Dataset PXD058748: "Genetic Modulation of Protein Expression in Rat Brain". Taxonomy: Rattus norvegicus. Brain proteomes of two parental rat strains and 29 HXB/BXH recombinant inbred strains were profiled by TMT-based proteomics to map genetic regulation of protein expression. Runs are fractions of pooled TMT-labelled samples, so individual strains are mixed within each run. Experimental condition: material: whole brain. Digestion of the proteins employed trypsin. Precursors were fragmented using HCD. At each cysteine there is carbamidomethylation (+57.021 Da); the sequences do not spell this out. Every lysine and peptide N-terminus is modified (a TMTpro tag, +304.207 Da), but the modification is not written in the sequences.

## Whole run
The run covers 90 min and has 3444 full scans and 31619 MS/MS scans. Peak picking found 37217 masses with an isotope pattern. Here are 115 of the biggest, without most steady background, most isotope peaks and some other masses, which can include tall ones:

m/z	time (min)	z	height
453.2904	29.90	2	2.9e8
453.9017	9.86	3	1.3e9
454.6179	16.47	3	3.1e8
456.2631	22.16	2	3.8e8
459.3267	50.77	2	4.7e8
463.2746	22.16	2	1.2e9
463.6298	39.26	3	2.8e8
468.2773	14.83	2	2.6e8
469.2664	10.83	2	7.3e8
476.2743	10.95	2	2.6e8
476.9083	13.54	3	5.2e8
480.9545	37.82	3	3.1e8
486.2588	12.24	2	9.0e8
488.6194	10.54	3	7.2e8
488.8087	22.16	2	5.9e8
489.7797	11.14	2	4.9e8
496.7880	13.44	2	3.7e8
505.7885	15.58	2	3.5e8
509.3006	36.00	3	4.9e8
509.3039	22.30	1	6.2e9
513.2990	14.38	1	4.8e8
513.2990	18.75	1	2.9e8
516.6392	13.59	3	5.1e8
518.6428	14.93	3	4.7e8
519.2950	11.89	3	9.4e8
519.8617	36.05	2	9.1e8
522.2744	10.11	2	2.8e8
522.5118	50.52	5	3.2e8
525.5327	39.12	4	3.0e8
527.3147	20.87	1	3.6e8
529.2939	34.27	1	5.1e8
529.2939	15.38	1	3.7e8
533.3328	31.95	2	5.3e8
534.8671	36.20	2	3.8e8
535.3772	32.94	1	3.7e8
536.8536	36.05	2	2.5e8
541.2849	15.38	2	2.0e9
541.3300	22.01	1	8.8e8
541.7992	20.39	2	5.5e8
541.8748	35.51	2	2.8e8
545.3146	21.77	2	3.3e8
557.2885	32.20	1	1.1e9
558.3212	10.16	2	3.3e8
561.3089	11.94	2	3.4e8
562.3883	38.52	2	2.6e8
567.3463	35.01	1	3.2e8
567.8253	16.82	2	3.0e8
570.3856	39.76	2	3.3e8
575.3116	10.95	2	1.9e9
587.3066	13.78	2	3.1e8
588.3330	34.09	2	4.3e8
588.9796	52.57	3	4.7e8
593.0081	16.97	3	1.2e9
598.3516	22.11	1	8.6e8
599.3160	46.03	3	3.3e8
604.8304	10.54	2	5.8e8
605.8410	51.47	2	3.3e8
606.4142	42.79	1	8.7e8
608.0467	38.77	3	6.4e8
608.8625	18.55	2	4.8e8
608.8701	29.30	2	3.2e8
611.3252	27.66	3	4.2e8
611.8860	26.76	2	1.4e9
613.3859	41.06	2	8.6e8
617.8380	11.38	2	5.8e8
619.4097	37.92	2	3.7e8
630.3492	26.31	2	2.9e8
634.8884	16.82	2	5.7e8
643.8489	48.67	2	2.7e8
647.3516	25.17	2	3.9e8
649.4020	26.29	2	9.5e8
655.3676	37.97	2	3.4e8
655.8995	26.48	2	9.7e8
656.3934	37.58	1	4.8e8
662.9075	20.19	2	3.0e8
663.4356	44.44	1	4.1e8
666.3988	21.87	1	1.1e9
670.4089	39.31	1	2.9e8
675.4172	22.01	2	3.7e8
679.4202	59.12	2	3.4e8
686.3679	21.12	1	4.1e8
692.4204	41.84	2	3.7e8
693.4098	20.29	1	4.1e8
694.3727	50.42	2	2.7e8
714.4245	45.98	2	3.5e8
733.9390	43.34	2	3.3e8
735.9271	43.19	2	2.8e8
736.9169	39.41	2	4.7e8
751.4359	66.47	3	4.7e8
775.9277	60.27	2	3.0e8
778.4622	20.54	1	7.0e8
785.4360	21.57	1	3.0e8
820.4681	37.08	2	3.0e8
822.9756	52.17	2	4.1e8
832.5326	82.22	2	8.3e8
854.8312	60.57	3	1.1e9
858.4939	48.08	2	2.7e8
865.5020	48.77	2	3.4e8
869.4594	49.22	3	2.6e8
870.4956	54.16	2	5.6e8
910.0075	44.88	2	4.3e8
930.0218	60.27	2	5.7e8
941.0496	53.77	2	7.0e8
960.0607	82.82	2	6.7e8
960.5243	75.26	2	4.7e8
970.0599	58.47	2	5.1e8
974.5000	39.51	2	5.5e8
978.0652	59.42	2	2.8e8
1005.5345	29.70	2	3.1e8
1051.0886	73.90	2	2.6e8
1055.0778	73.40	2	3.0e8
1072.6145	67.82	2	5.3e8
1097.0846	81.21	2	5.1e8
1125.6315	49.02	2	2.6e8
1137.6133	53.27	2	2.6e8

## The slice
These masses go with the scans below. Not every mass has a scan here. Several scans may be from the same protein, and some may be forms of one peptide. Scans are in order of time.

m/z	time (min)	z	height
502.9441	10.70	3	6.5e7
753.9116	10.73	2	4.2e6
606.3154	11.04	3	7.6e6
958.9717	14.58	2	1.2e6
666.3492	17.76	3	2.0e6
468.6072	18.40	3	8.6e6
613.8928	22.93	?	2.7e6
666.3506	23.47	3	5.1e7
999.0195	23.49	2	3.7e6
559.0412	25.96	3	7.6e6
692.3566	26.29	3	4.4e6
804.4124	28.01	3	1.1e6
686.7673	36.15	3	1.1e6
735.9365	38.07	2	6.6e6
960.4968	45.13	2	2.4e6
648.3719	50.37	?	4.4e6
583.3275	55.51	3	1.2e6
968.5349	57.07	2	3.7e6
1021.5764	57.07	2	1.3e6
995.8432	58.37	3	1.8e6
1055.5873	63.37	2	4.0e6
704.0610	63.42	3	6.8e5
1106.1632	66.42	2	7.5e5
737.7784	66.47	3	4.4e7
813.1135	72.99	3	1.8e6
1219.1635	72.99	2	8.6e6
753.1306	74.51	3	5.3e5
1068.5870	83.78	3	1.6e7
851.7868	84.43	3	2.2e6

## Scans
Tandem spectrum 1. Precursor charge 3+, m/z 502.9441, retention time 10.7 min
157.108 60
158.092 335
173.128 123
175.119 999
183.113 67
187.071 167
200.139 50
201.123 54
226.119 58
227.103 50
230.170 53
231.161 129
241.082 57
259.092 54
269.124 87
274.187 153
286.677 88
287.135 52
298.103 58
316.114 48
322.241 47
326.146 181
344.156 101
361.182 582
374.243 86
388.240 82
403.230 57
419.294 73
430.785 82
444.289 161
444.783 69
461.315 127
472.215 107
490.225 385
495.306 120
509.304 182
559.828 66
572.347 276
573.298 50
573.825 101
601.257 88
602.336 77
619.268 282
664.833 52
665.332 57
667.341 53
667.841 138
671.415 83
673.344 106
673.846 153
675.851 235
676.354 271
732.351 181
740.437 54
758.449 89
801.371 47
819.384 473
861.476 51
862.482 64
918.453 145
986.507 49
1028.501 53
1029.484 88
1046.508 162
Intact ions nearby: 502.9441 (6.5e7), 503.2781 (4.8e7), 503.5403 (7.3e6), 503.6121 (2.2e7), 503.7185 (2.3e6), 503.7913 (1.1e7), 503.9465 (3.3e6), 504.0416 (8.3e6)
Ion assignments:
175.119 → y1 +R
361.182 → y3 +GE
490.225 → y4 +E
619.268 → y5 +E
732.351 → y6 +I
819.384 → y7 +S
918.453 → y8 +V
1046.508 → y9 +Q
461.315 → b1 +R
231.161 → b1^2+
388.240 → b4^2+ +QVS
444.783 → b5^2+ +I
509.304 → b6^2+ +E
573.825 → b7^2+ +E
602.336 → b8^2+ +G
157.108 → y1-18
158.092 → y1-17
287.135 → y2-17
344.156 → y3-17
472.215 → y4-18
601.257 → y5-18
801.371 → y7-18
1028.501 → y9-18
1029.484 → y9-17
572.347 → b2-17
286.677 → b2-17^2+
671.415 → b3-17
758.449 → b4-17
173.128 → internal SI-28
183.113 → internal SI-18
187.071 → internal EG
201.123 → internal SI
241.082 → internal EE-18
259.092 → internal EE
298.103 → internal EEG-18
316.114 → internal EEG
Peptide matches:
* RQVSIEEGER - very strong, 99%
From: Ras-related protein Rab-6A (Rab6a, Q9WVB1)

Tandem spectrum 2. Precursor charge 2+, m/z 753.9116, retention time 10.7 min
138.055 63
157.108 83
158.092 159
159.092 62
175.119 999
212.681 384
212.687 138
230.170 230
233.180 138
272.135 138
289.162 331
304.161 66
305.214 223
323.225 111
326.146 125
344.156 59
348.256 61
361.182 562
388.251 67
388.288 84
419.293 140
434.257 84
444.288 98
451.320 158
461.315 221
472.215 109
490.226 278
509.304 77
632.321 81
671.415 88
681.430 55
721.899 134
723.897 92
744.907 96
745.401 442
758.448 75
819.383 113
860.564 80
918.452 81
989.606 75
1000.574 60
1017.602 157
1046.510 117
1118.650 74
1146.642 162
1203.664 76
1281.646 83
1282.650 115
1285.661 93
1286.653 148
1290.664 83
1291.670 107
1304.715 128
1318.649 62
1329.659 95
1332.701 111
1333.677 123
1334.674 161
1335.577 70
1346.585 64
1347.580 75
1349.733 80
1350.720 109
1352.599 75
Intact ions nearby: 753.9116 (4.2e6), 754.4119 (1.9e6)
Same neutral mass as scan 1, in a different charge state and at about the same time. Shared peaks include scan 1's b1, b6^2+, y1, y3, y4, y7, y8 and y9.
Ion assignments:
175.119 → y1 +R
304.161 → y2 +E
361.182 → y3 +G
490.226 → y4 +E
819.383 → y7 +SIE
918.452 → y8 +V
1046.510 → y9 +Q
461.315 → b1 +R
1017.602 → b6
509.304 → b6^2+
1146.642 → b7 +E
1203.664 → b8 +G
1332.701 → b9 +E
157.108 → y1-18
158.092 → y1-17
344.156 → y3-17
472.215 → y4-18
671.415 → b3-17
758.448 → b4-17
1000.574 → b6-17
989.606 → a6
1118.650 → a7
1304.715 → a9
744.907 → precursor-18^2+
745.401 → precursor-17^2+
305.214 → cleaved tag
Peptide matches:
* RQVSIEEGER - very strong, 99%
From: Ras-related protein Rab-6A (Rab6a, Q9WVB1)

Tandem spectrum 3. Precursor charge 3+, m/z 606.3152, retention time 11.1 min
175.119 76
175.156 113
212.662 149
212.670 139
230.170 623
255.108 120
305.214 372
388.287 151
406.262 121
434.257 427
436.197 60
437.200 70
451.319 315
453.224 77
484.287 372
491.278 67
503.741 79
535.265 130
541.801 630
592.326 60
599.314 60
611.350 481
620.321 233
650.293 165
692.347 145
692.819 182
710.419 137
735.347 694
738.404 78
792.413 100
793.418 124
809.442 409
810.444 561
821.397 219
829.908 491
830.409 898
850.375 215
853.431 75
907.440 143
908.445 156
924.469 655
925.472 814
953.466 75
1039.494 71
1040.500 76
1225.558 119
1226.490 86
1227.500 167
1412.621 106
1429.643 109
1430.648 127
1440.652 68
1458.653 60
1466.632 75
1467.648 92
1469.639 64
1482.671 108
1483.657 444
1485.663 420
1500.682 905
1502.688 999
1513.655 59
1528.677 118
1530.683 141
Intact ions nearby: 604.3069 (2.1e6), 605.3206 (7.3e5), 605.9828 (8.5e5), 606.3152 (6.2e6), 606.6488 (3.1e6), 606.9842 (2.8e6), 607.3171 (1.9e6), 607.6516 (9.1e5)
Ion assignments:
451.319 → y1 +K
611.350 → y2 +C
710.419 → y3 +V
484.287 → y5^2+ +RT
541.801 → y6^2+ +D
599.314 → y7^2+ +D
692.347 → y9^2+ +GE
434.257 → b1 +E
491.278 → b2 +G
620.321 → b3 +E
735.347 → b4 +D
850.375 → b5 +D
503.741 → b6^2+ +R
406.262 → a1
592.326 → a3
305.214 → cleaved tag
Peptide matches:
* EGEDDRTVCK - very strong, 99%
From: Clusterin (Clu, G3V836)

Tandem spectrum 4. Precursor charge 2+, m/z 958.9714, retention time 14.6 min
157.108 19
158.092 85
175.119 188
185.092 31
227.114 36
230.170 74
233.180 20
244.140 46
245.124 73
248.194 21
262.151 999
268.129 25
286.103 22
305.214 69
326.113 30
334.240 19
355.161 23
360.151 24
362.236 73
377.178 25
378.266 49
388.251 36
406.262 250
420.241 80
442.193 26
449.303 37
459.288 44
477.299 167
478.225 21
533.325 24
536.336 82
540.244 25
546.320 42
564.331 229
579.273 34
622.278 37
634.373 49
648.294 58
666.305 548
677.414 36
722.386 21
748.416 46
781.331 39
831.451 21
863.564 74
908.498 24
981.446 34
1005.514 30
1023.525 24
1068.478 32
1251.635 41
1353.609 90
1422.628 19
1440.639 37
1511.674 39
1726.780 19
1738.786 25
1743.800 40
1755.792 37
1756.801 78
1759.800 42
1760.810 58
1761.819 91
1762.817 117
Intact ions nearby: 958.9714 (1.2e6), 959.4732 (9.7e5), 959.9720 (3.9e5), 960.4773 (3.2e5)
Ion assignments:
175.119 → y1 +R
262.151 → y2 +S
377.178 → y3 +D
478.225 → y4 +T
579.273 → y5 +T
666.305 → y6 +S
781.331 → y7 +D
981.446 → y9 +SI
1068.478 → y10 +S
1353.609 → y13 +PST
1440.639 → y14 +S
1511.674 → y15 +A
406.262 → b1 +T
477.299 → b2 +A
564.331 → b3 +S
748.416 → b5 +PS
1023.525 → b8 +TSS
1251.635 → b10 +ID
157.108 → y1-18
158.092 → y1-17
244.140 → y2-18
245.124 → y2-17
360.151 → y3-17
648.294 → y6-18
1422.628 → y14-18
459.288 → b2-18
546.320 → b3-18
831.451 → b6-18
1005.514 → b8-18
378.266 → a1
449.303 → a2
536.336 → a3
185.092 → internal SP
305.214 → cleaved tag
Peptide matches:
* TASPSTSSIDSTTDSR - very strong, 99%
From: Arf-GAP with coiled-coil, ANK repeat and PH domain-containing protein (Acap3, A0A8I6A5L6)

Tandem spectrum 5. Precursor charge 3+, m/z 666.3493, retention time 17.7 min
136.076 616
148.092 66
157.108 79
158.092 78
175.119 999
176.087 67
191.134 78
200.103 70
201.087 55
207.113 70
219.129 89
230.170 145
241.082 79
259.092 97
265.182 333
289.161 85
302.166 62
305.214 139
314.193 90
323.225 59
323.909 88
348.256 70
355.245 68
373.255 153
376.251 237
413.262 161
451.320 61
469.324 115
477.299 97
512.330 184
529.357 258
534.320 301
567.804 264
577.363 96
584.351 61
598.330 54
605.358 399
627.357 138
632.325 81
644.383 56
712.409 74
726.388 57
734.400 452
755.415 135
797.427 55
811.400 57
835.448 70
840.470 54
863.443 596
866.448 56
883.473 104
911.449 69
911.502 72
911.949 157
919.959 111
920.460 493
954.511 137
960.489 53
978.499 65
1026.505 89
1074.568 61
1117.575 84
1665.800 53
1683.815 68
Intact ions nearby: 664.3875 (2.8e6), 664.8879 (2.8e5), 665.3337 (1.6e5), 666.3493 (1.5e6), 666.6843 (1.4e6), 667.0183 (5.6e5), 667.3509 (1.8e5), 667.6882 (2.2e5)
Ion assignments:
175.119 → y1 +R
529.357 → y4 +VVR
265.182 → y4^2+
644.383 → y5 +D
567.804 → y9^2+
632.325 → y10^2+ +E
811.400 → y14^2+
376.251 → b1 +A
477.299 → b2 +T
534.320 → b3 +G
605.358 → b4 +A
734.400 → b5 +E
863.443 → b6 +E
1026.505 → b7 +Y
157.108 → y1-18
158.092 → y1-17
314.193 → y2-17
413.262 → y3-17
512.330 → y4-17
627.357 → y5-17
755.415 → y6-17
883.473 → y7-17
954.511 → y8-17
1117.575 → y9-17
348.256 → a1
577.363 → a4
835.448 → a6
200.103 → internal AQ
201.087 → internal AE
241.082 → internal EE-18
259.092 → internal EE
355.245 → internal VVR
136.076 → imm Y
305.214 → cleaved tag
Peptide matches:
* ATGAEEYAQQDVVRR - very strong, 99%
From: 2',3'-cyclic-nucleotide 3'-phosphodiesterase (Cnp, P13233)

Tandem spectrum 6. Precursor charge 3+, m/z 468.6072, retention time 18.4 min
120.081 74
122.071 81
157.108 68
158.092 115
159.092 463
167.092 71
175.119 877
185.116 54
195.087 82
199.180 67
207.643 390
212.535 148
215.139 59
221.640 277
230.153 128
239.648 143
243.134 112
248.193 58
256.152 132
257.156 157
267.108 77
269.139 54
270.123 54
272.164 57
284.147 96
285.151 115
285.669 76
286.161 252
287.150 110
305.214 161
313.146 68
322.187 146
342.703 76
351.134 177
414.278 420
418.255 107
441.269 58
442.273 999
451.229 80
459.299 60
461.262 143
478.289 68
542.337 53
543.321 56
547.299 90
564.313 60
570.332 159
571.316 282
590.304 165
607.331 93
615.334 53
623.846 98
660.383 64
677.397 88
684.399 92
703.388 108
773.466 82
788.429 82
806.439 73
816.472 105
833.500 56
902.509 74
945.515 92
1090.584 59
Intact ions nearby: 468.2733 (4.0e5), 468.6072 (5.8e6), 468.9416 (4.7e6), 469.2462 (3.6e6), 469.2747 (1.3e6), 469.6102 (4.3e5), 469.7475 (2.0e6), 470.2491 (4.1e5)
Ion assignments:
175.119 → y1 +R
478.289 → y3 +FR
239.648 → y3^2+
607.331 → y4 +E
833.500 → y6 +LI
442.273 → b1 +H
221.640 → b1^2+
571.316 → b2 +E
286.161 → b2^2+
684.399 → b3 +L
342.703 → b3^2+
157.108 → y1-18
158.092 → y1-17
461.262 → y3-17
590.304 → y4-17
703.388 → y5-17
816.472 → y6-17
945.515 → y7-17
414.278 → a1
543.321 → a2
215.139 → internal EL-28
243.134 → internal EL
120.081 → imm F
305.214 → cleaved tag
Peptide matches:
* HELIEFRR - very strong, 99%
From: Clathrin heavy chain 1 (Cltc, P11442)

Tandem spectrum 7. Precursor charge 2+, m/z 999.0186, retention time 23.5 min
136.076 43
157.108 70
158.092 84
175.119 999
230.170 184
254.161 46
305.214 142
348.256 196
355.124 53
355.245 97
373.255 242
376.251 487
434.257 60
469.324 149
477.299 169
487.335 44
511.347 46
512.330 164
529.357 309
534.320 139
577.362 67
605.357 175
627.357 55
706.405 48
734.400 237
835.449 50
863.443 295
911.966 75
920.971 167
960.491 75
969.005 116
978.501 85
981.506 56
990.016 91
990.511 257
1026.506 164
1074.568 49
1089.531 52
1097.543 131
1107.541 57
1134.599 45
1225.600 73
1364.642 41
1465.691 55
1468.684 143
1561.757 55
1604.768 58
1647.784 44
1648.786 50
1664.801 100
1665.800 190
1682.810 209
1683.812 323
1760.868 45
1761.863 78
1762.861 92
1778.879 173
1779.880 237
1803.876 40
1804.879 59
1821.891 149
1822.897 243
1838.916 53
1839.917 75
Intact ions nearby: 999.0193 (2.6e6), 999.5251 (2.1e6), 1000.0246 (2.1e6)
Same neutral mass as scan 5, at another charge, but 6 min later. Shared peaks include scan 5's b2, b3, b4, b5, b6, b7, y1 and y4.
Ion assignments:
175.119 → y1 +R
529.357 → y4 +VVR
1134.599 → y9
376.251 → b1 +A
477.299 → b2 +T
534.320 → b3 +G
605.357 → b4 +A
734.400 → b5 +E
863.443 → b6 +E
1026.506 → b7 +Y
1097.543 → b8 +A
1225.600 → b9 +Q
1468.684 → b11 +QD
911.966 → b14^2+ +VVR
157.108 → y1-18
158.092 → y1-17
511.347 → y4-18
512.330 → y4-17
627.357 → y5-17
1604.768 → y14-17
348.256 → a1
577.362 → a4
706.405 → a5
835.449 → a6
990.016 → precursor-18^2+
990.511 → precursor-17^2+
355.245 → internal VVR
136.076 → imm Y
305.214 → cleaved tag
Peptide matches:
* ATGAEEYAQQDVVRR - very strong, 99%
From: 2',3'-cyclic-nucleotide 3'-phosphodiesterase (Cnp, P13233)

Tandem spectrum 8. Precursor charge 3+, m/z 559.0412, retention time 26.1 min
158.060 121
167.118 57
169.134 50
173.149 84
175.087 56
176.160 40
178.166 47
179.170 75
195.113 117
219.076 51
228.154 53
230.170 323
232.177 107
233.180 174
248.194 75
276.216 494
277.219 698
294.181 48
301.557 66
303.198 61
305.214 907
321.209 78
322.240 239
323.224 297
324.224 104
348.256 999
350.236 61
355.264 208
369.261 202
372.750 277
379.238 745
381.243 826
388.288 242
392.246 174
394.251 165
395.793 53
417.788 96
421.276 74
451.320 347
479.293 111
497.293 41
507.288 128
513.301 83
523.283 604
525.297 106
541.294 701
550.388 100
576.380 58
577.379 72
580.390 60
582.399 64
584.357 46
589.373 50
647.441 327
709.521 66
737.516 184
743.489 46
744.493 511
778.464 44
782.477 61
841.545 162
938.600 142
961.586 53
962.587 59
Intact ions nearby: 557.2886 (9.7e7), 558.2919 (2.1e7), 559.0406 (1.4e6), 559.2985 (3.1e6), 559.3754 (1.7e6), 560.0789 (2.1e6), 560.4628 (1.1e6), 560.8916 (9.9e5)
Ion assignments:
451.320 → y1 +K
550.388 → y2 +V
647.441 → y3 +P
324.224 → y3^2+
744.493 → y4 +P
372.750 → y4^2+
841.545 → y5 +P
421.276 → y5^2+
938.600 → y6 +P
737.516 → b1 +K
369.261 → b1^2+
417.788 → b2^2+ +P
709.521 → a1
294.181 → internal PPV
305.214 → cleaved tag
Peptide matches:
* KPPPPVK - very strong, 99%
From: Protein PRRC2A (Prrc2a, Q6MG48)

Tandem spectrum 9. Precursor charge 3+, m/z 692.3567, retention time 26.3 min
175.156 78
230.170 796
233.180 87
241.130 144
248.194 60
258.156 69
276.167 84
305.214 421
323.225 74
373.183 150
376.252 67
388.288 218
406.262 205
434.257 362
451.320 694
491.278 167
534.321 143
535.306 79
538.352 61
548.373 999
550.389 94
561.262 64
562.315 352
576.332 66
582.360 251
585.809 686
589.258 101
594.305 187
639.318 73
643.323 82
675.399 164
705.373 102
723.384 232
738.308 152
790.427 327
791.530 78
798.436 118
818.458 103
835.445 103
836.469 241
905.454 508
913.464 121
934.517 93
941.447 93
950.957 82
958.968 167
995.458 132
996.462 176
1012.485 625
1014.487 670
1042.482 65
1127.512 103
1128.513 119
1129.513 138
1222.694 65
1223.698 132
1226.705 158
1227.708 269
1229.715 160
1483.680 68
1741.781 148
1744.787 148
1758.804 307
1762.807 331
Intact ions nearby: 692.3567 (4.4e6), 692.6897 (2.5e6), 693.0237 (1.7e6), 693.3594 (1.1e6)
Ion assignments:
451.320 → y1 +K
582.360 → y2 +M
798.436 → y4 +SE
913.464 → y5 +D
585.809 → y7^2+ +TR
643.323 → y8^2+ +D
434.257 → b1 +E
491.278 → b2 +G
562.315 → b3 +A
675.399 → b4 +L
790.427 → b5 +D
905.454 → b6 +D
639.318 → b9^2+ +TRD
406.262 → a1
534.321 → a3
373.183 → internal DTR
305.214 → cleaved tag
Peptide matches:
* EGALDDTRDSEMK - very strong, 99%
From: Clusterin (Clu, G3V836)

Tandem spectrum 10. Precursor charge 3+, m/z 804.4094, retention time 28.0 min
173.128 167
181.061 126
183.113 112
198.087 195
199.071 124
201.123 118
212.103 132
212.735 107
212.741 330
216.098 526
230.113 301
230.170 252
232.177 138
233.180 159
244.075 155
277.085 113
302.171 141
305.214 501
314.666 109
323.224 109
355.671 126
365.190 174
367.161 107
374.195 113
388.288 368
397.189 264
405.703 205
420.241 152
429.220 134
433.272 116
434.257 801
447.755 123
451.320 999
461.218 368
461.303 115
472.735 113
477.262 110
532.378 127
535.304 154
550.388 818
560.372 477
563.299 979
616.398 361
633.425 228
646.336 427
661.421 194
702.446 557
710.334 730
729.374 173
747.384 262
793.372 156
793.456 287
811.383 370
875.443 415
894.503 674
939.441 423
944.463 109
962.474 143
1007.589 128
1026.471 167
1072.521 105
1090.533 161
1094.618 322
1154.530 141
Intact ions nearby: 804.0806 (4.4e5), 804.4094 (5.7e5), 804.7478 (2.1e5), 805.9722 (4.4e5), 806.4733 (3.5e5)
Ion assignments:
451.320 → y1 +K
550.388 → y2 +V
434.257 → b1 +E
563.299 → b2 +E
710.334 → b3 +M(ox)
811.383 → b4 +T
939.441 → b5 +Q
1026.471 → b6 +S
1154.530 → b7 +Q
532.378 → y2-18
633.425 → y3-64
793.456 → y4-64
894.503 → y5-64
1007.589 → y6-64
1094.618 → y7-64
646.336 → b3-64
747.384 → b4-64
793.372 → b4-18
875.443 → b5-64
962.474 → b6-64
1090.533 → b7-64
535.304 → a2
302.171 → internal SIT
305.214 → cleaved tag
Peptide matches:
* EEM(ox)TQSQVSITCM(ox)VK - very strong, 99%
From: Ig gamma-2A chain C region (Igg-2a, P20760)

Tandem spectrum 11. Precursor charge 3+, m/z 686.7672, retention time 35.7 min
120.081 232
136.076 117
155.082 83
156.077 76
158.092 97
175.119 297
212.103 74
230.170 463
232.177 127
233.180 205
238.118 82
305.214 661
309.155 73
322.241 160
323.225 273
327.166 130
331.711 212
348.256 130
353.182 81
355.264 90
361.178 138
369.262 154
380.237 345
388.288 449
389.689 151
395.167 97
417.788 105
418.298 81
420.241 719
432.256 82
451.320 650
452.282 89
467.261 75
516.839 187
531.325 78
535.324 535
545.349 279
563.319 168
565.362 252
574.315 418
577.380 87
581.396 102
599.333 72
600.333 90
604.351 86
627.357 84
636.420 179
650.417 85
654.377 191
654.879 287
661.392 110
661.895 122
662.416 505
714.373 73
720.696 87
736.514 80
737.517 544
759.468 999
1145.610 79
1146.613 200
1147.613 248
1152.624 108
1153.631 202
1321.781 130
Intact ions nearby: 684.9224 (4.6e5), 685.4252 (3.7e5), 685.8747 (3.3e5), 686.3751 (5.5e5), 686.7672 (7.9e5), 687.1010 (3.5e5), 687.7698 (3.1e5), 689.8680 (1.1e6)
Ion assignments:
451.320 → y1 +K
565.362 → y2 +N
662.416 → y3 +P
331.711 → y3^2+
759.468 → y4 +P
380.237 → y4^2+
1321.781 → y10
661.392 → y10^2+
737.517 → b1 +K
369.262 → b1^2+
417.788 → b2^2+ +P
516.839 → b4^2+ +PT
545.349 → b5^2+ +G
650.417 → b7^2+ +PL
604.351 → y9-17^2+
309.155 → internal PPN
353.182 → internal PPTG
563.319 → internal PPTGPL
305.214 → cleaved tag
661.895 → y10^2+ isotope
Peptide matches:
* KPPTGPLPPNK - very strong, 99%
From: Protein PRRC2A (Prrc2a, Q6MG48)

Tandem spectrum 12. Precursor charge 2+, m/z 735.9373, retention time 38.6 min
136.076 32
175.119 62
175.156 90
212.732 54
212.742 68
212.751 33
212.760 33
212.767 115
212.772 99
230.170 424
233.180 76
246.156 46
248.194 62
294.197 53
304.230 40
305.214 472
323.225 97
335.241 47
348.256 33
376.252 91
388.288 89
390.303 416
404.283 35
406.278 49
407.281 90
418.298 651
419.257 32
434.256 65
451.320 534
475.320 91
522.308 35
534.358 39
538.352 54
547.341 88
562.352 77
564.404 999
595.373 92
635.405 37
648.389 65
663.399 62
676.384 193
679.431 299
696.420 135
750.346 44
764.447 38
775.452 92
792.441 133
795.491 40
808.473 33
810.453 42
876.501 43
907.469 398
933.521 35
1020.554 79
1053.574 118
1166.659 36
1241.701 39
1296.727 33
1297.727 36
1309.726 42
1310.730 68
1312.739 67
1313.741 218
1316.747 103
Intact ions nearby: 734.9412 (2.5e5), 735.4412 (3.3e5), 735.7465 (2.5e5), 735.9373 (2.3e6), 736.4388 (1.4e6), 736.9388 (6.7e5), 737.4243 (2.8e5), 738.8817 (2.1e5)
Ion assignments:
451.320 → y1 +K
538.352 → y2 +S
595.373 → y3 +G
696.420 → y4 +T
795.491 → y5 +V
1053.574 → y7 +EE
418.298 → b1 +L
547.341 → b2 +E
676.384 → b3 +E
775.452 → b4 +V
876.501 → b5 +T
933.521 → b6 +G
1020.554 → b7 +S
390.303 → a1
648.389 → a3
305.214 → cleaved tag
Peptide matches:
* LEEVTGSK - very strong, 99%
From: 2-(3-amino-3-carboxypropyl)histidine synthase subunit 2 (Dph2, Q568Y2)

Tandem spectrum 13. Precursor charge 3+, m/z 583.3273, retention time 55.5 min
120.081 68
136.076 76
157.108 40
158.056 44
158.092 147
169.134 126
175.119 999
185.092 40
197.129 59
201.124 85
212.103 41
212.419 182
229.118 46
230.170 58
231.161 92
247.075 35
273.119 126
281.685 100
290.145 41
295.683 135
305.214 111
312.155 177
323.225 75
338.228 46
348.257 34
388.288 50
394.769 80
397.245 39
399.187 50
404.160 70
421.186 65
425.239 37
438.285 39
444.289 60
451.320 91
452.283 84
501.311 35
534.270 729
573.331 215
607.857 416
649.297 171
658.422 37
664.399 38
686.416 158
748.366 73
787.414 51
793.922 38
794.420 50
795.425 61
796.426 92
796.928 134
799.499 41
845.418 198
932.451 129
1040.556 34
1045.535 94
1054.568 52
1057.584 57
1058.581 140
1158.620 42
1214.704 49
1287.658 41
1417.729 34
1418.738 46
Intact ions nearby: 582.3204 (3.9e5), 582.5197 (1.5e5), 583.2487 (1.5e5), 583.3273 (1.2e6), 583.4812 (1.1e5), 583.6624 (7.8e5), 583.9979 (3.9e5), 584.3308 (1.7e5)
Ion assignments:
175.119 → y1 +R
290.145 → y2 +D
421.186 → y3 +M
534.270 → y4 +I
649.297 → y5 +D
748.366 → y6 +V
845.418 → y7 +P
932.451 → y8 +S
1045.535 → y9 +L
1158.620 → y10 +I
1287.658 → y11 +E
231.161 → b1^2+ +R
295.683 → b2^2+ +E
452.283 → b5^2+ +ILS
1214.704 → b8 +PVD
607.857 → b8^2+
664.399 → b9^2+ +I
157.108 → y1-18
158.092 → y1-17
273.119 → y2-17
404.160 → y3-17
573.331 → b2-17
686.416 → b3-17
799.499 → b4-17
169.134 → internal PV-28
185.092 → internal SP
197.129 → internal PV
201.124 → internal LS
229.118 → internal DI
247.075 → internal MD
312.155 → internal PVD
397.245 → internal LSPV
399.187 → internal SPVD
425.239 → internal PVDI
305.214 → cleaved tag
Peptide matches:
* REILSPVDIMDR - very strong, 99%
From: Phospholipid phosphatase 3 (Plpp3, P97544)

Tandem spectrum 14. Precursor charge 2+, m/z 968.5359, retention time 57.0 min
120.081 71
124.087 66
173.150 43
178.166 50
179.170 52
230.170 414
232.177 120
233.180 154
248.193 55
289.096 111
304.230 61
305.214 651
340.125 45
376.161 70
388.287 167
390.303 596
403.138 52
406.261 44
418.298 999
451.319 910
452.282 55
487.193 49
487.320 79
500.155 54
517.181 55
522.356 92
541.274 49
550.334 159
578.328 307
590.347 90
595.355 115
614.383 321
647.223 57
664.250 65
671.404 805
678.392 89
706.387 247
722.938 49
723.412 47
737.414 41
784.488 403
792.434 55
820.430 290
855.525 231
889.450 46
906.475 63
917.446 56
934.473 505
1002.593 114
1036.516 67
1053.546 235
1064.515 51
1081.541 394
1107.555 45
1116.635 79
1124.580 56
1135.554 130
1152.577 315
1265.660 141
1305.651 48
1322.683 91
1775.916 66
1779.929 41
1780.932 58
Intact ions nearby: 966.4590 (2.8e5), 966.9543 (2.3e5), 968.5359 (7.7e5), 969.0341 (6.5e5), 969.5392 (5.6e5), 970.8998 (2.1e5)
Ion assignments:
451.319 → y1 +K
614.383 → y2 +Y
671.404 → y3 +G
784.488 → y4 +L
855.525 → y5 +A
1002.593 → y6 +F
1116.635 → y7 +N
418.298 → b1 +L
578.328 → b2 +C
706.387 → b3 +Q
820.430 → b4 +N
934.473 → b5 +N
1081.541 → b6 +F
1152.577 → b7 +A
1265.660 → b8 +L
1322.683 → b9 +G
917.446 → b5-17
1064.515 → b6-17
1135.554 → b7-17
1305.651 → b9-17
390.303 → a1
550.334 → a2
678.392 → a3
792.434 → a4
906.475 → a5
1053.546 → a6
1124.580 → a7
289.096 → internal CQ
376.161 → internal NNF
403.138 → internal CQN
517.181 → internal CQNN
120.081 → imm F
305.214 → cleaved tag
Peptide matches:
* LCQNNFALGYK - very strong, 99%
From: Non-selective voltage-gated ion channel VDAC3 (Vdac3, Q9R1Z0)

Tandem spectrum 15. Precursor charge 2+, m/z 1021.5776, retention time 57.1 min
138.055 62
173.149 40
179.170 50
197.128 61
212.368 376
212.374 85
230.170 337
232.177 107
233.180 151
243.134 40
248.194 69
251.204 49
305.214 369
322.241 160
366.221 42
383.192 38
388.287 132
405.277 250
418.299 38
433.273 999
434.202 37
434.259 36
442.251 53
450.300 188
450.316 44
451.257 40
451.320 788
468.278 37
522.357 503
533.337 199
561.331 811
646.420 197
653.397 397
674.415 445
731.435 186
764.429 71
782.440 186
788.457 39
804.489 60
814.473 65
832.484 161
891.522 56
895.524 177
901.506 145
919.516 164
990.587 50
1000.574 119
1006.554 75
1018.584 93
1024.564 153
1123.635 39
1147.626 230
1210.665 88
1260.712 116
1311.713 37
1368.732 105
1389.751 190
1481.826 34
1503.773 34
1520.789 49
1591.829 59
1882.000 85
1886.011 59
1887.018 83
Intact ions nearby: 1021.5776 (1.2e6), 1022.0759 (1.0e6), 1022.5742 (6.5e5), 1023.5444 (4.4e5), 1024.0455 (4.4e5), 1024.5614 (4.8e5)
Ion assignments:
451.320 → y1 +K
522.357 → y2 +A
653.397 → y3 +M
782.440 → y4 +E
895.524 → y5 +L
1024.564 → y6 +E
1123.635 → y7 +V
1210.665 → y8 +S
1311.713 → y9 +T
1368.732 → y10 +G
1481.826 → y11 +L
433.273 → b1 +Q
561.331 → b2 +Q
674.415 → b3 +L
731.435 → b4 +G
832.484 → b5 +T
919.516 → b6 +S
1018.584 → b7 +V
1147.626 → b8 +E
1260.712 → b9 +L
1389.751 → b10 +E
1520.789 → b11 +M
1591.829 → b12 +A
764.429 → y4-18
1006.554 → y6-18
814.473 → b5-18
901.506 → b6-18
1000.574 → b7-18
1503.773 → b11-17
405.277 → a1
533.337 → a2
646.420 → a3
804.489 → a5
891.522 → a6
990.587 → a7
243.134 → internal EL
305.214 → cleaved tag
Peptide matches:
* QQLGTSVELEMAK - very strong, 99%
From: Tropomodulin 3 (Tmod3, F7F0R0)

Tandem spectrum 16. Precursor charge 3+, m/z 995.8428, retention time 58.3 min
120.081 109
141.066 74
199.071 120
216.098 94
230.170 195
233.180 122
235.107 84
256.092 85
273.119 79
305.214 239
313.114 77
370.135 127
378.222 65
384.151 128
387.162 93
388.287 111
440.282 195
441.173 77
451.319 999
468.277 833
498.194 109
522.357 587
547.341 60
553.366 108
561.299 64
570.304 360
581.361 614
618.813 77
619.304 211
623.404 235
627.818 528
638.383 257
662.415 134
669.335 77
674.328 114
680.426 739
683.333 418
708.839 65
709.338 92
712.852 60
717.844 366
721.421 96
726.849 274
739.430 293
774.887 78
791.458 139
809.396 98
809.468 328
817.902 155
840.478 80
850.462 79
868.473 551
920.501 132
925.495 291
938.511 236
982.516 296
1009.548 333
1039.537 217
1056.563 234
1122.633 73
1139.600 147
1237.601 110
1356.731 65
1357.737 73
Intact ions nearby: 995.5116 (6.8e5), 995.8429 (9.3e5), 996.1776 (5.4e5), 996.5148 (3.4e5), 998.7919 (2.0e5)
Ion assignments:
451.319 → y1 +K
522.357 → y2 +A
623.404 → y3 +T
680.426 → y4 +G
809.468 → y5 +E
938.511 → y6 +E
1009.548 → y7 +A
1122.633 → y8 +L
1356.731 → y10 +SF
468.277 → b1 +Y
581.361 → b2 +I
638.383 → b3 +G
739.430 → b4 +T
868.473 → b5 +E
925.495 → b6 +G
982.516 → b7 +G
1039.537 → b8 +G
662.415 → y4-18
791.458 → y5-18
920.501 → y6-18
721.421 → b4-18
850.462 → b5-18
1237.601 → b10-64
440.282 → a1
553.366 → a2
840.478 → a5
216.098 → internal QS
235.107 → internal SF
120.081 → imm F
305.214 → cleaved tag
1357.737 → y10 isotope
Peptide matches:
* YIGTEGGGM(ox)DQSISFLAEEGTAK - very strong, 99%
From: N-acetylgalactosamine kinase (Galk2, Q5XIG6)

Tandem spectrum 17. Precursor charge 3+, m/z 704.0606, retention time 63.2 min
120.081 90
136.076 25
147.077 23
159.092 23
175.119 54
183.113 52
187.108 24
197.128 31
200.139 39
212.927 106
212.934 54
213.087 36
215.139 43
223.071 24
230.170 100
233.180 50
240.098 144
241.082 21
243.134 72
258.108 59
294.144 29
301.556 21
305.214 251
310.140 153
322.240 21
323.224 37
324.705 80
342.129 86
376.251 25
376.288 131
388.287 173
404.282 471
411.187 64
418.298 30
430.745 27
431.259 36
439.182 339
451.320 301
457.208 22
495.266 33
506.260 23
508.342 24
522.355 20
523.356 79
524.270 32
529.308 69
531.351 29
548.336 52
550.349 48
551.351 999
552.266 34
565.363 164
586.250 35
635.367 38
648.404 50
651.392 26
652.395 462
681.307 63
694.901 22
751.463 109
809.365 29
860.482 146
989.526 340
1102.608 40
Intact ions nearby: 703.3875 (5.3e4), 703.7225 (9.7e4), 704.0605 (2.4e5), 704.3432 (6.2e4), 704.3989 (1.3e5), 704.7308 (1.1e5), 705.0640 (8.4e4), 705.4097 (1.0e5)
Ion assignments:
451.320 → y1 +K
565.363 → y2 +N
652.395 → y3 +S
751.463 → y4 +V
404.282 → b1 +V
551.351 → b2 +F
648.404 → b3 +P
860.482 → b5 +PD
989.526 → b6 +E
1102.608 → b7 +I
548.336 → y2-17
635.367 → y3-17
431.259 → y5-18^2+
376.288 → a1
523.356 → a2
187.108 → internal VS
213.087 → internal PD
215.139 → internal EI-28
240.098 → internal EQ-18
243.134 → internal EI
258.108 → internal EQ
310.140 → internal PPD
342.129 → internal PDE
439.182 → internal PPDE
457.208 → internal FPPD
552.266 → internal PPDEI
681.307 → internal PPDEIE
120.081 → imm F
305.214 → cleaved tag
Peptide matches:
* VFPPDEIEQVSNK - very strong, 99%
From: Mitochondrial carrier homolog 1 (Mtch1, B0BN30)

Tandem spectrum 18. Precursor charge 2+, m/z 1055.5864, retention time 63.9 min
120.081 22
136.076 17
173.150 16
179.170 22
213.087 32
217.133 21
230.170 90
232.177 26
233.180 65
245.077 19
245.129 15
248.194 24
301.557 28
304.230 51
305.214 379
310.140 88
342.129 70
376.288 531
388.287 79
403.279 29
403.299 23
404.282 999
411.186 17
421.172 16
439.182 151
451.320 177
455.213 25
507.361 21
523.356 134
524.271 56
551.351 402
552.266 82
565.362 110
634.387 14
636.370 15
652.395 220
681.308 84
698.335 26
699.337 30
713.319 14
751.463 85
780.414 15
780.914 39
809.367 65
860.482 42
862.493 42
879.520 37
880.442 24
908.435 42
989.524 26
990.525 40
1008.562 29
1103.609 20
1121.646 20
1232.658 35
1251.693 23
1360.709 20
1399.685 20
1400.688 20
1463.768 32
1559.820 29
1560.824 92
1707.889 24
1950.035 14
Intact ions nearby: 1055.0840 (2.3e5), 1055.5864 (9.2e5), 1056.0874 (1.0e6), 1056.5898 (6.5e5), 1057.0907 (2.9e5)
Same neutral mass as scan 17, in a different charge state. Recurring here: scan 17's b1, b2, b5, b6, y1, y2, y3 and y4.
Ion assignments:
451.320 → y1 +K
565.362 → y2 +N
652.395 → y3 +S
751.463 → y4 +V
879.520 → y5 +Q
1008.562 → y6 +E
1121.646 → y7 +I
1559.820 → y11
780.414 → y11^2+
404.282 → b1 +V
551.351 → b2 +F
860.482 → b5 +PPD
989.524 → b6 +E
634.387 → y3-18
862.493 → y5-17
376.288 → a1
523.356 → a2
213.087 → internal PD
217.133 → internal FP-28
245.077 → internal DE
245.129 → internal FP
310.140 → internal PPD
342.129 → internal PDE
439.182 → internal PPDE
455.213 → internal PDEI
552.266 → internal PPDEI
681.308 → internal PPDEIE
120.081 → imm F
305.214 → cleaved tag
Peptide matches:
* VFPPDEIEQVSNK - very strong, 99%
From: Mitochondrial carrier homolog 1 (Mtch1, B0BN30)

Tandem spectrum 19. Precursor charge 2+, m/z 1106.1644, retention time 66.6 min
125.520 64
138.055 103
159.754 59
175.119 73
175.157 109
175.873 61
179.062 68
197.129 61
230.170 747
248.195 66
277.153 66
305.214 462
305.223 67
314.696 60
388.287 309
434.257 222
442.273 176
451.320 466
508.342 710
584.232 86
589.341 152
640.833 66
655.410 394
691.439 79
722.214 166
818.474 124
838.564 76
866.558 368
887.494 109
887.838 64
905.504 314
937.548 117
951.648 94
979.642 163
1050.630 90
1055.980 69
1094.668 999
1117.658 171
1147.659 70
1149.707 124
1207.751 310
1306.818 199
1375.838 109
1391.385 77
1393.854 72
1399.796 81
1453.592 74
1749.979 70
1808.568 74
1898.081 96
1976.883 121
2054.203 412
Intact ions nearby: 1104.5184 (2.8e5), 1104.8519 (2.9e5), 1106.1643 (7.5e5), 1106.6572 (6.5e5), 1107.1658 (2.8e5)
Ion assignments:
451.320 → y1 +K
508.342 → y2 +G
655.410 → y3 +F
818.474 → y4 +Y
905.504 → y5 +S
1117.658 → y7 +LV
434.257 → b1 +E
866.558 → b2 +K
979.642 → b3 +L
1094.668 → b4 +D
1207.751 → b5 +L
1306.818 → b6 +V
1393.854 → b7 +S
887.494 → y5-18
1375.838 → b7-18
838.564 → a2
951.648 → a3
305.214 → cleaved tag
Peptide matches:
* EKLDLVSYFGK - very strong, 99%
From: 2',3'-cyclic-nucleotide 3'-phosphodiesterase (Cnp, P13233)

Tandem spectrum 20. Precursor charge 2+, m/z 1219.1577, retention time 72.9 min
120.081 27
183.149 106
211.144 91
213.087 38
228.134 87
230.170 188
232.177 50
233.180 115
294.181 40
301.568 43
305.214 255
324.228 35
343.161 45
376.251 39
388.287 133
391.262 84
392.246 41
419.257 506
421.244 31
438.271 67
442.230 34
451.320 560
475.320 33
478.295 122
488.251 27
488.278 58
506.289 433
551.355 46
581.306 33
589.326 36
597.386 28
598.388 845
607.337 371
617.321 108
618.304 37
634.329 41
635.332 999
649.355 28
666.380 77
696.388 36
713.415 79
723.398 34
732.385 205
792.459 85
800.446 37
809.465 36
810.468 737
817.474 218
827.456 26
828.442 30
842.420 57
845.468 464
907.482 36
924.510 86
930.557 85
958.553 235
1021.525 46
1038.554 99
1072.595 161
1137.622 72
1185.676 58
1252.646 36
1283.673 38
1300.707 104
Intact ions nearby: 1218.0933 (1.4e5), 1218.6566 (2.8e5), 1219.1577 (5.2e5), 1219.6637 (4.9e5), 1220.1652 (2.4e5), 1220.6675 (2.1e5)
Ion assignments:
451.320 → y1 +K
598.388 → y2 +F
713.415 → y3 +D
810.468 → y4 +P
924.510 → y5 +N
1038.554 → y6 +N
1137.622 → y7 +V
1252.646 → y8 +D
419.257 → b1 +N
506.289 → b2 +S
635.332 → b3 +E
732.385 → b4 +P
845.468 → b5 +L
958.553 → b6 +I
1072.595 → b7 +N
1185.676 → b8 +L
1300.707 → b9 +D
696.388 → y3-17
792.459 → y4-18
907.482 → y5-17
1021.525 → y6-17
488.278 → b2-18
617.321 → b3-18
618.304 → b3-17
827.456 → b5-18
828.442 → b5-17
1283.673 → b9-17
391.262 → a1
478.295 → a2
607.337 → a3
817.474 → a5
930.557 → a6
183.149 → internal PL-28
211.144 → internal PL
213.087 → internal PD
228.134 → internal IN
324.228 → internal PLI
343.161 → internal NLD
438.271 → internal PLIN
442.230 → internal NLDV
551.355 → internal PLINL
666.380 → internal PLINLD
120.081 → imm F
305.214 → cleaved tag
Peptide matches:
* NSEPLINLDVNNPDFK - strong, 90%
From: RNA transcription, translation and transport factor protein (Rtraf, Q6QI16)

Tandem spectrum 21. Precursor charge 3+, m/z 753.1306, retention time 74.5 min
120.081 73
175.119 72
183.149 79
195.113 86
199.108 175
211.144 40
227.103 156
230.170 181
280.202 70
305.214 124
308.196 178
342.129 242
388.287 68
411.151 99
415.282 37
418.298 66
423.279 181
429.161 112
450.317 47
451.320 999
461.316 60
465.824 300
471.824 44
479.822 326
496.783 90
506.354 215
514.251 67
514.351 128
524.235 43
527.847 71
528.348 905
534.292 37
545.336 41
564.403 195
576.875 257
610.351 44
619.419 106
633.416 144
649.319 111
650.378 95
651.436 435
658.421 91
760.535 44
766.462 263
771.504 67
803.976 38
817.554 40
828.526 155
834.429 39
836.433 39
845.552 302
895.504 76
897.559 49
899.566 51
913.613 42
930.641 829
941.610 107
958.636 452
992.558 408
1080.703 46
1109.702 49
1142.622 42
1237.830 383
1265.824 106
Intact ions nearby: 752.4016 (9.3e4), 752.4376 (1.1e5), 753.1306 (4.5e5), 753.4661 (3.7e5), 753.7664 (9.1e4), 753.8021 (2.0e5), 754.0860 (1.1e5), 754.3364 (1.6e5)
Ion assignments:
451.320 → y1 +K
564.403 → y2 +I
651.436 → y3 +S
766.462 → y4 +D
895.504 → y5 +E
992.558 → y6 +P
496.783 → y6^2+
650.378 → y9^2+ +PPL
461.316 → b1 +R
845.552 → b5
423.279 → b5^2+
958.636 → b6 +L
479.822 → b6^2+
528.348 → b7^2+ +P
576.875 → b8^2+ +P
1265.824 → b9 +L
633.416 → b9^2+
803.976 → b12^2+ +PED
545.336 → b2-17
658.421 → b3-17
771.504 → b4-17
828.526 → b5-17
941.610 → b6-17
817.554 → a5
930.641 → a6
1237.830 → a9
183.149 → internal LP-28
195.113 → internal PP
199.108 → internal PE-28
211.144 → internal LP
227.103 → internal PE
308.196 → internal LPP
342.129 → internal PED
429.161 → internal PEDS
534.292 → internal PPLPE
649.319 → internal PPLPED
305.214 → cleaved tag
Peptide matches:
* RTLLGLPPLPEDSIK - very strong, 99%
From: Striatin-interacting protein 1 (Strip1, G3V8E2)

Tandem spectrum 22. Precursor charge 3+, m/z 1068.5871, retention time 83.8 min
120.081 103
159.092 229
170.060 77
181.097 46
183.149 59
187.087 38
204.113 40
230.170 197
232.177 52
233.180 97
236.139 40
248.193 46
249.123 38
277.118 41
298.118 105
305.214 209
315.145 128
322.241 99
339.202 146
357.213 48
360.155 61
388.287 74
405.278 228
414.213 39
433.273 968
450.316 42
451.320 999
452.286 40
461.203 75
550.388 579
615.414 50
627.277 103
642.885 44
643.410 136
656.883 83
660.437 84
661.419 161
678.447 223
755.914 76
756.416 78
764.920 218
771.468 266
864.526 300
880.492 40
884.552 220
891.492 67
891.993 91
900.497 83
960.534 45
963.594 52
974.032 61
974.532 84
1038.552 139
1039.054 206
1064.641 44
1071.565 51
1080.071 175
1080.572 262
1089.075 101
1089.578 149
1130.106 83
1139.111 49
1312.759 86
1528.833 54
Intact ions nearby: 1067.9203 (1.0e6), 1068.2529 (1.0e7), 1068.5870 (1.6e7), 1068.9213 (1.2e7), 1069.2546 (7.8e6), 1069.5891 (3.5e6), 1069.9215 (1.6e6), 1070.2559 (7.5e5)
Ion assignments:
451.320 → y1 +K
550.388 → y2 +V
678.447 → y3 +Q
864.526 → y4 +W
963.594 → y5 +V
1064.641 → y6 +T
433.273 → b1 +Q
643.410 → b3 +PI
771.468 → b4 +Q
884.552 → b5 +I
660.437 → y3-18
661.419 → y3-17
1312.759 → b9-64
1528.833 → b11-64
405.278 → a1
615.414 → a3
249.123 → internal FT
277.118 → internal FE
315.145 → internal WQ
339.202 → internal PIQ
414.213 → internal VWQ
452.286 → internal PIQI
461.203 → internal PFTD
120.081 → imm F
159.092 → imm W
305.214 → cleaved tag
Peptide matches:
* QPIQITM(ox)PFTDIGTFETVWQVK - strong, 90%
From: CB1 cannabinoid receptor-interacting protein 1 (Cnrip1, Q5M7A7)

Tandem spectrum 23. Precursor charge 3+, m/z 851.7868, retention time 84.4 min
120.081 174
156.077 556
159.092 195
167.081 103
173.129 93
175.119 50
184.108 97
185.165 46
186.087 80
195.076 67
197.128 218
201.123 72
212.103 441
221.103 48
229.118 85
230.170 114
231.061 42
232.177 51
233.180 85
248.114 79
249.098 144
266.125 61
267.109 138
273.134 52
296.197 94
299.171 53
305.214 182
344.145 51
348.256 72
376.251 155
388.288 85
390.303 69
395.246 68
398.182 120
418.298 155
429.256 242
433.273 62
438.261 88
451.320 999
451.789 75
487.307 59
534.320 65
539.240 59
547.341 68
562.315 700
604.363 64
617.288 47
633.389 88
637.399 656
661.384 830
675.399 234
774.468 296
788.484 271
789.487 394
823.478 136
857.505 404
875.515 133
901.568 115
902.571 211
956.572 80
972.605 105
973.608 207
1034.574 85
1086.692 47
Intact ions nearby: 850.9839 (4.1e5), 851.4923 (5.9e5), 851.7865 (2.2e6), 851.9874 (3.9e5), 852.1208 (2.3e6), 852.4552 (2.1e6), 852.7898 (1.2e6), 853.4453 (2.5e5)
Ion assignments:
451.320 → y1 +K
637.399 → y2 +W
823.478 → y3 +W
1034.574 → y5 +PN
376.251 → b1 +A
433.273 → b2 +G
562.315 → b3 +E
661.384 → b4 +V
774.468 → b5 +I
875.515 → b6 +T
857.505 → b6-18
956.572 → b7-18
348.256 → a1
534.320 → a3
633.389 → a4
173.129 → internal TV-28
184.108 → internal PN-28
201.123 → internal TV
212.103 → internal PN
229.118 → internal EV
231.061 → internal DD
344.145 → internal LDD
398.182 → internal PNW
159.092 → imm W
305.214 → cleaved tag
Peptide matches:
* AGEVITVLDDSDPNWWK - very strong, 99%
From: RCG55706 (Stam, A0A0G2K9W6)

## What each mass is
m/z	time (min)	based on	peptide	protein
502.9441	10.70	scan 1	RQVSIEEGER	Rab6a
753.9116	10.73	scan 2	RQVSIEEGER	Rab6a
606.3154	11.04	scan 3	EGEDDRTVCK	Clu
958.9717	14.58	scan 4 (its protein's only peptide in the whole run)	TASPSTSSIDSTTDSR	Acap3 (rests on one peptide)
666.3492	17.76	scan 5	ATGAEEYAQQDVVRR	Cnp
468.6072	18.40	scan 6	HELIEFRR	Cltc
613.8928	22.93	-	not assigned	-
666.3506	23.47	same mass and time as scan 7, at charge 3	ATGAEEYAQQDVVRR	Cnp
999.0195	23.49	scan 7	ATGAEEYAQQDVVRR	Cnp
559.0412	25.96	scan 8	KPPPPVK	Prrc2a
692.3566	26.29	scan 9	EGALDDTRDSEMK	Clu
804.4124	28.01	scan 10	EEM(ox)TQSQVSITCM(ox)VK	Igg-2a
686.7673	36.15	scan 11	KPPTGPLPPNK	Prrc2a
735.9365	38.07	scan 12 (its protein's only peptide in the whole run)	LEEVTGSK	Dph2 (rests on one peptide)
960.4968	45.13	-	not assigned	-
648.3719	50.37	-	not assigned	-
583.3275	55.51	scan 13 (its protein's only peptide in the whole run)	REILSPVDIMDR	Plpp3 (rests on one peptide)
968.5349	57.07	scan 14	LCQNNFALGYK	Vdac3
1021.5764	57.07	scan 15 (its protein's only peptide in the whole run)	QQLGTSVELEMAK	Tmod3 (rests on one peptide)
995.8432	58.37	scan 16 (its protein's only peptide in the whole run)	YIGTEGGGM(ox)DQSISFLAEEGTAK	Galk2 (rests on one peptide)
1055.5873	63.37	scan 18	VFPPDEIEQVSNK	Mtch1
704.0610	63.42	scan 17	VFPPDEIEQVSNK	Mtch1
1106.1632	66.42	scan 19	EKLDLVSYFGK	Cnp
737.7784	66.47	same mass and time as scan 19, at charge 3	EKLDLVSYFGK	Cnp
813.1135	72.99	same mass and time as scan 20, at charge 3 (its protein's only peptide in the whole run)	NSEPLINLDVNNPDFK	Rtraf (rests on one peptide)
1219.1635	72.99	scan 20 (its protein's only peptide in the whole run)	NSEPLINLDVNNPDFK	Rtraf (rests on one peptide)
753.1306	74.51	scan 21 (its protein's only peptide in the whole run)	RTLLGLPPLPEDSIK	Strip1 (rests on one peptide)
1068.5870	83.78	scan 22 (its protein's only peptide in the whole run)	QPIQITM(ox)PFTDIGTFETVWQVK	Cnrip1 (rests on one peptide)
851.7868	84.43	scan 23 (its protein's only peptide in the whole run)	AGEVITVLDDSDPNWWK	Stam (rests on one peptide)

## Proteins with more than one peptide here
- Scans 3 and 9: 2 peptides of Clusterin (Clu, G3V836). These scans cover residues 89-101 and 284-293 of its 453 residues.
- Scans 5, 7 and 19: 2 peptides of 2',3'-cyclic-nucleotide 3'-phosphodiesterase (Cnp, P13233). These scans cover residues 233-243 and 261-275 of its 420 residues.
- Scans 8 and 11: 2 peptides of Protein PRRC2A (Prrc2a, Q6MG48). These scans cover residues 958-964 and 1199-1209 of its 2161 residues.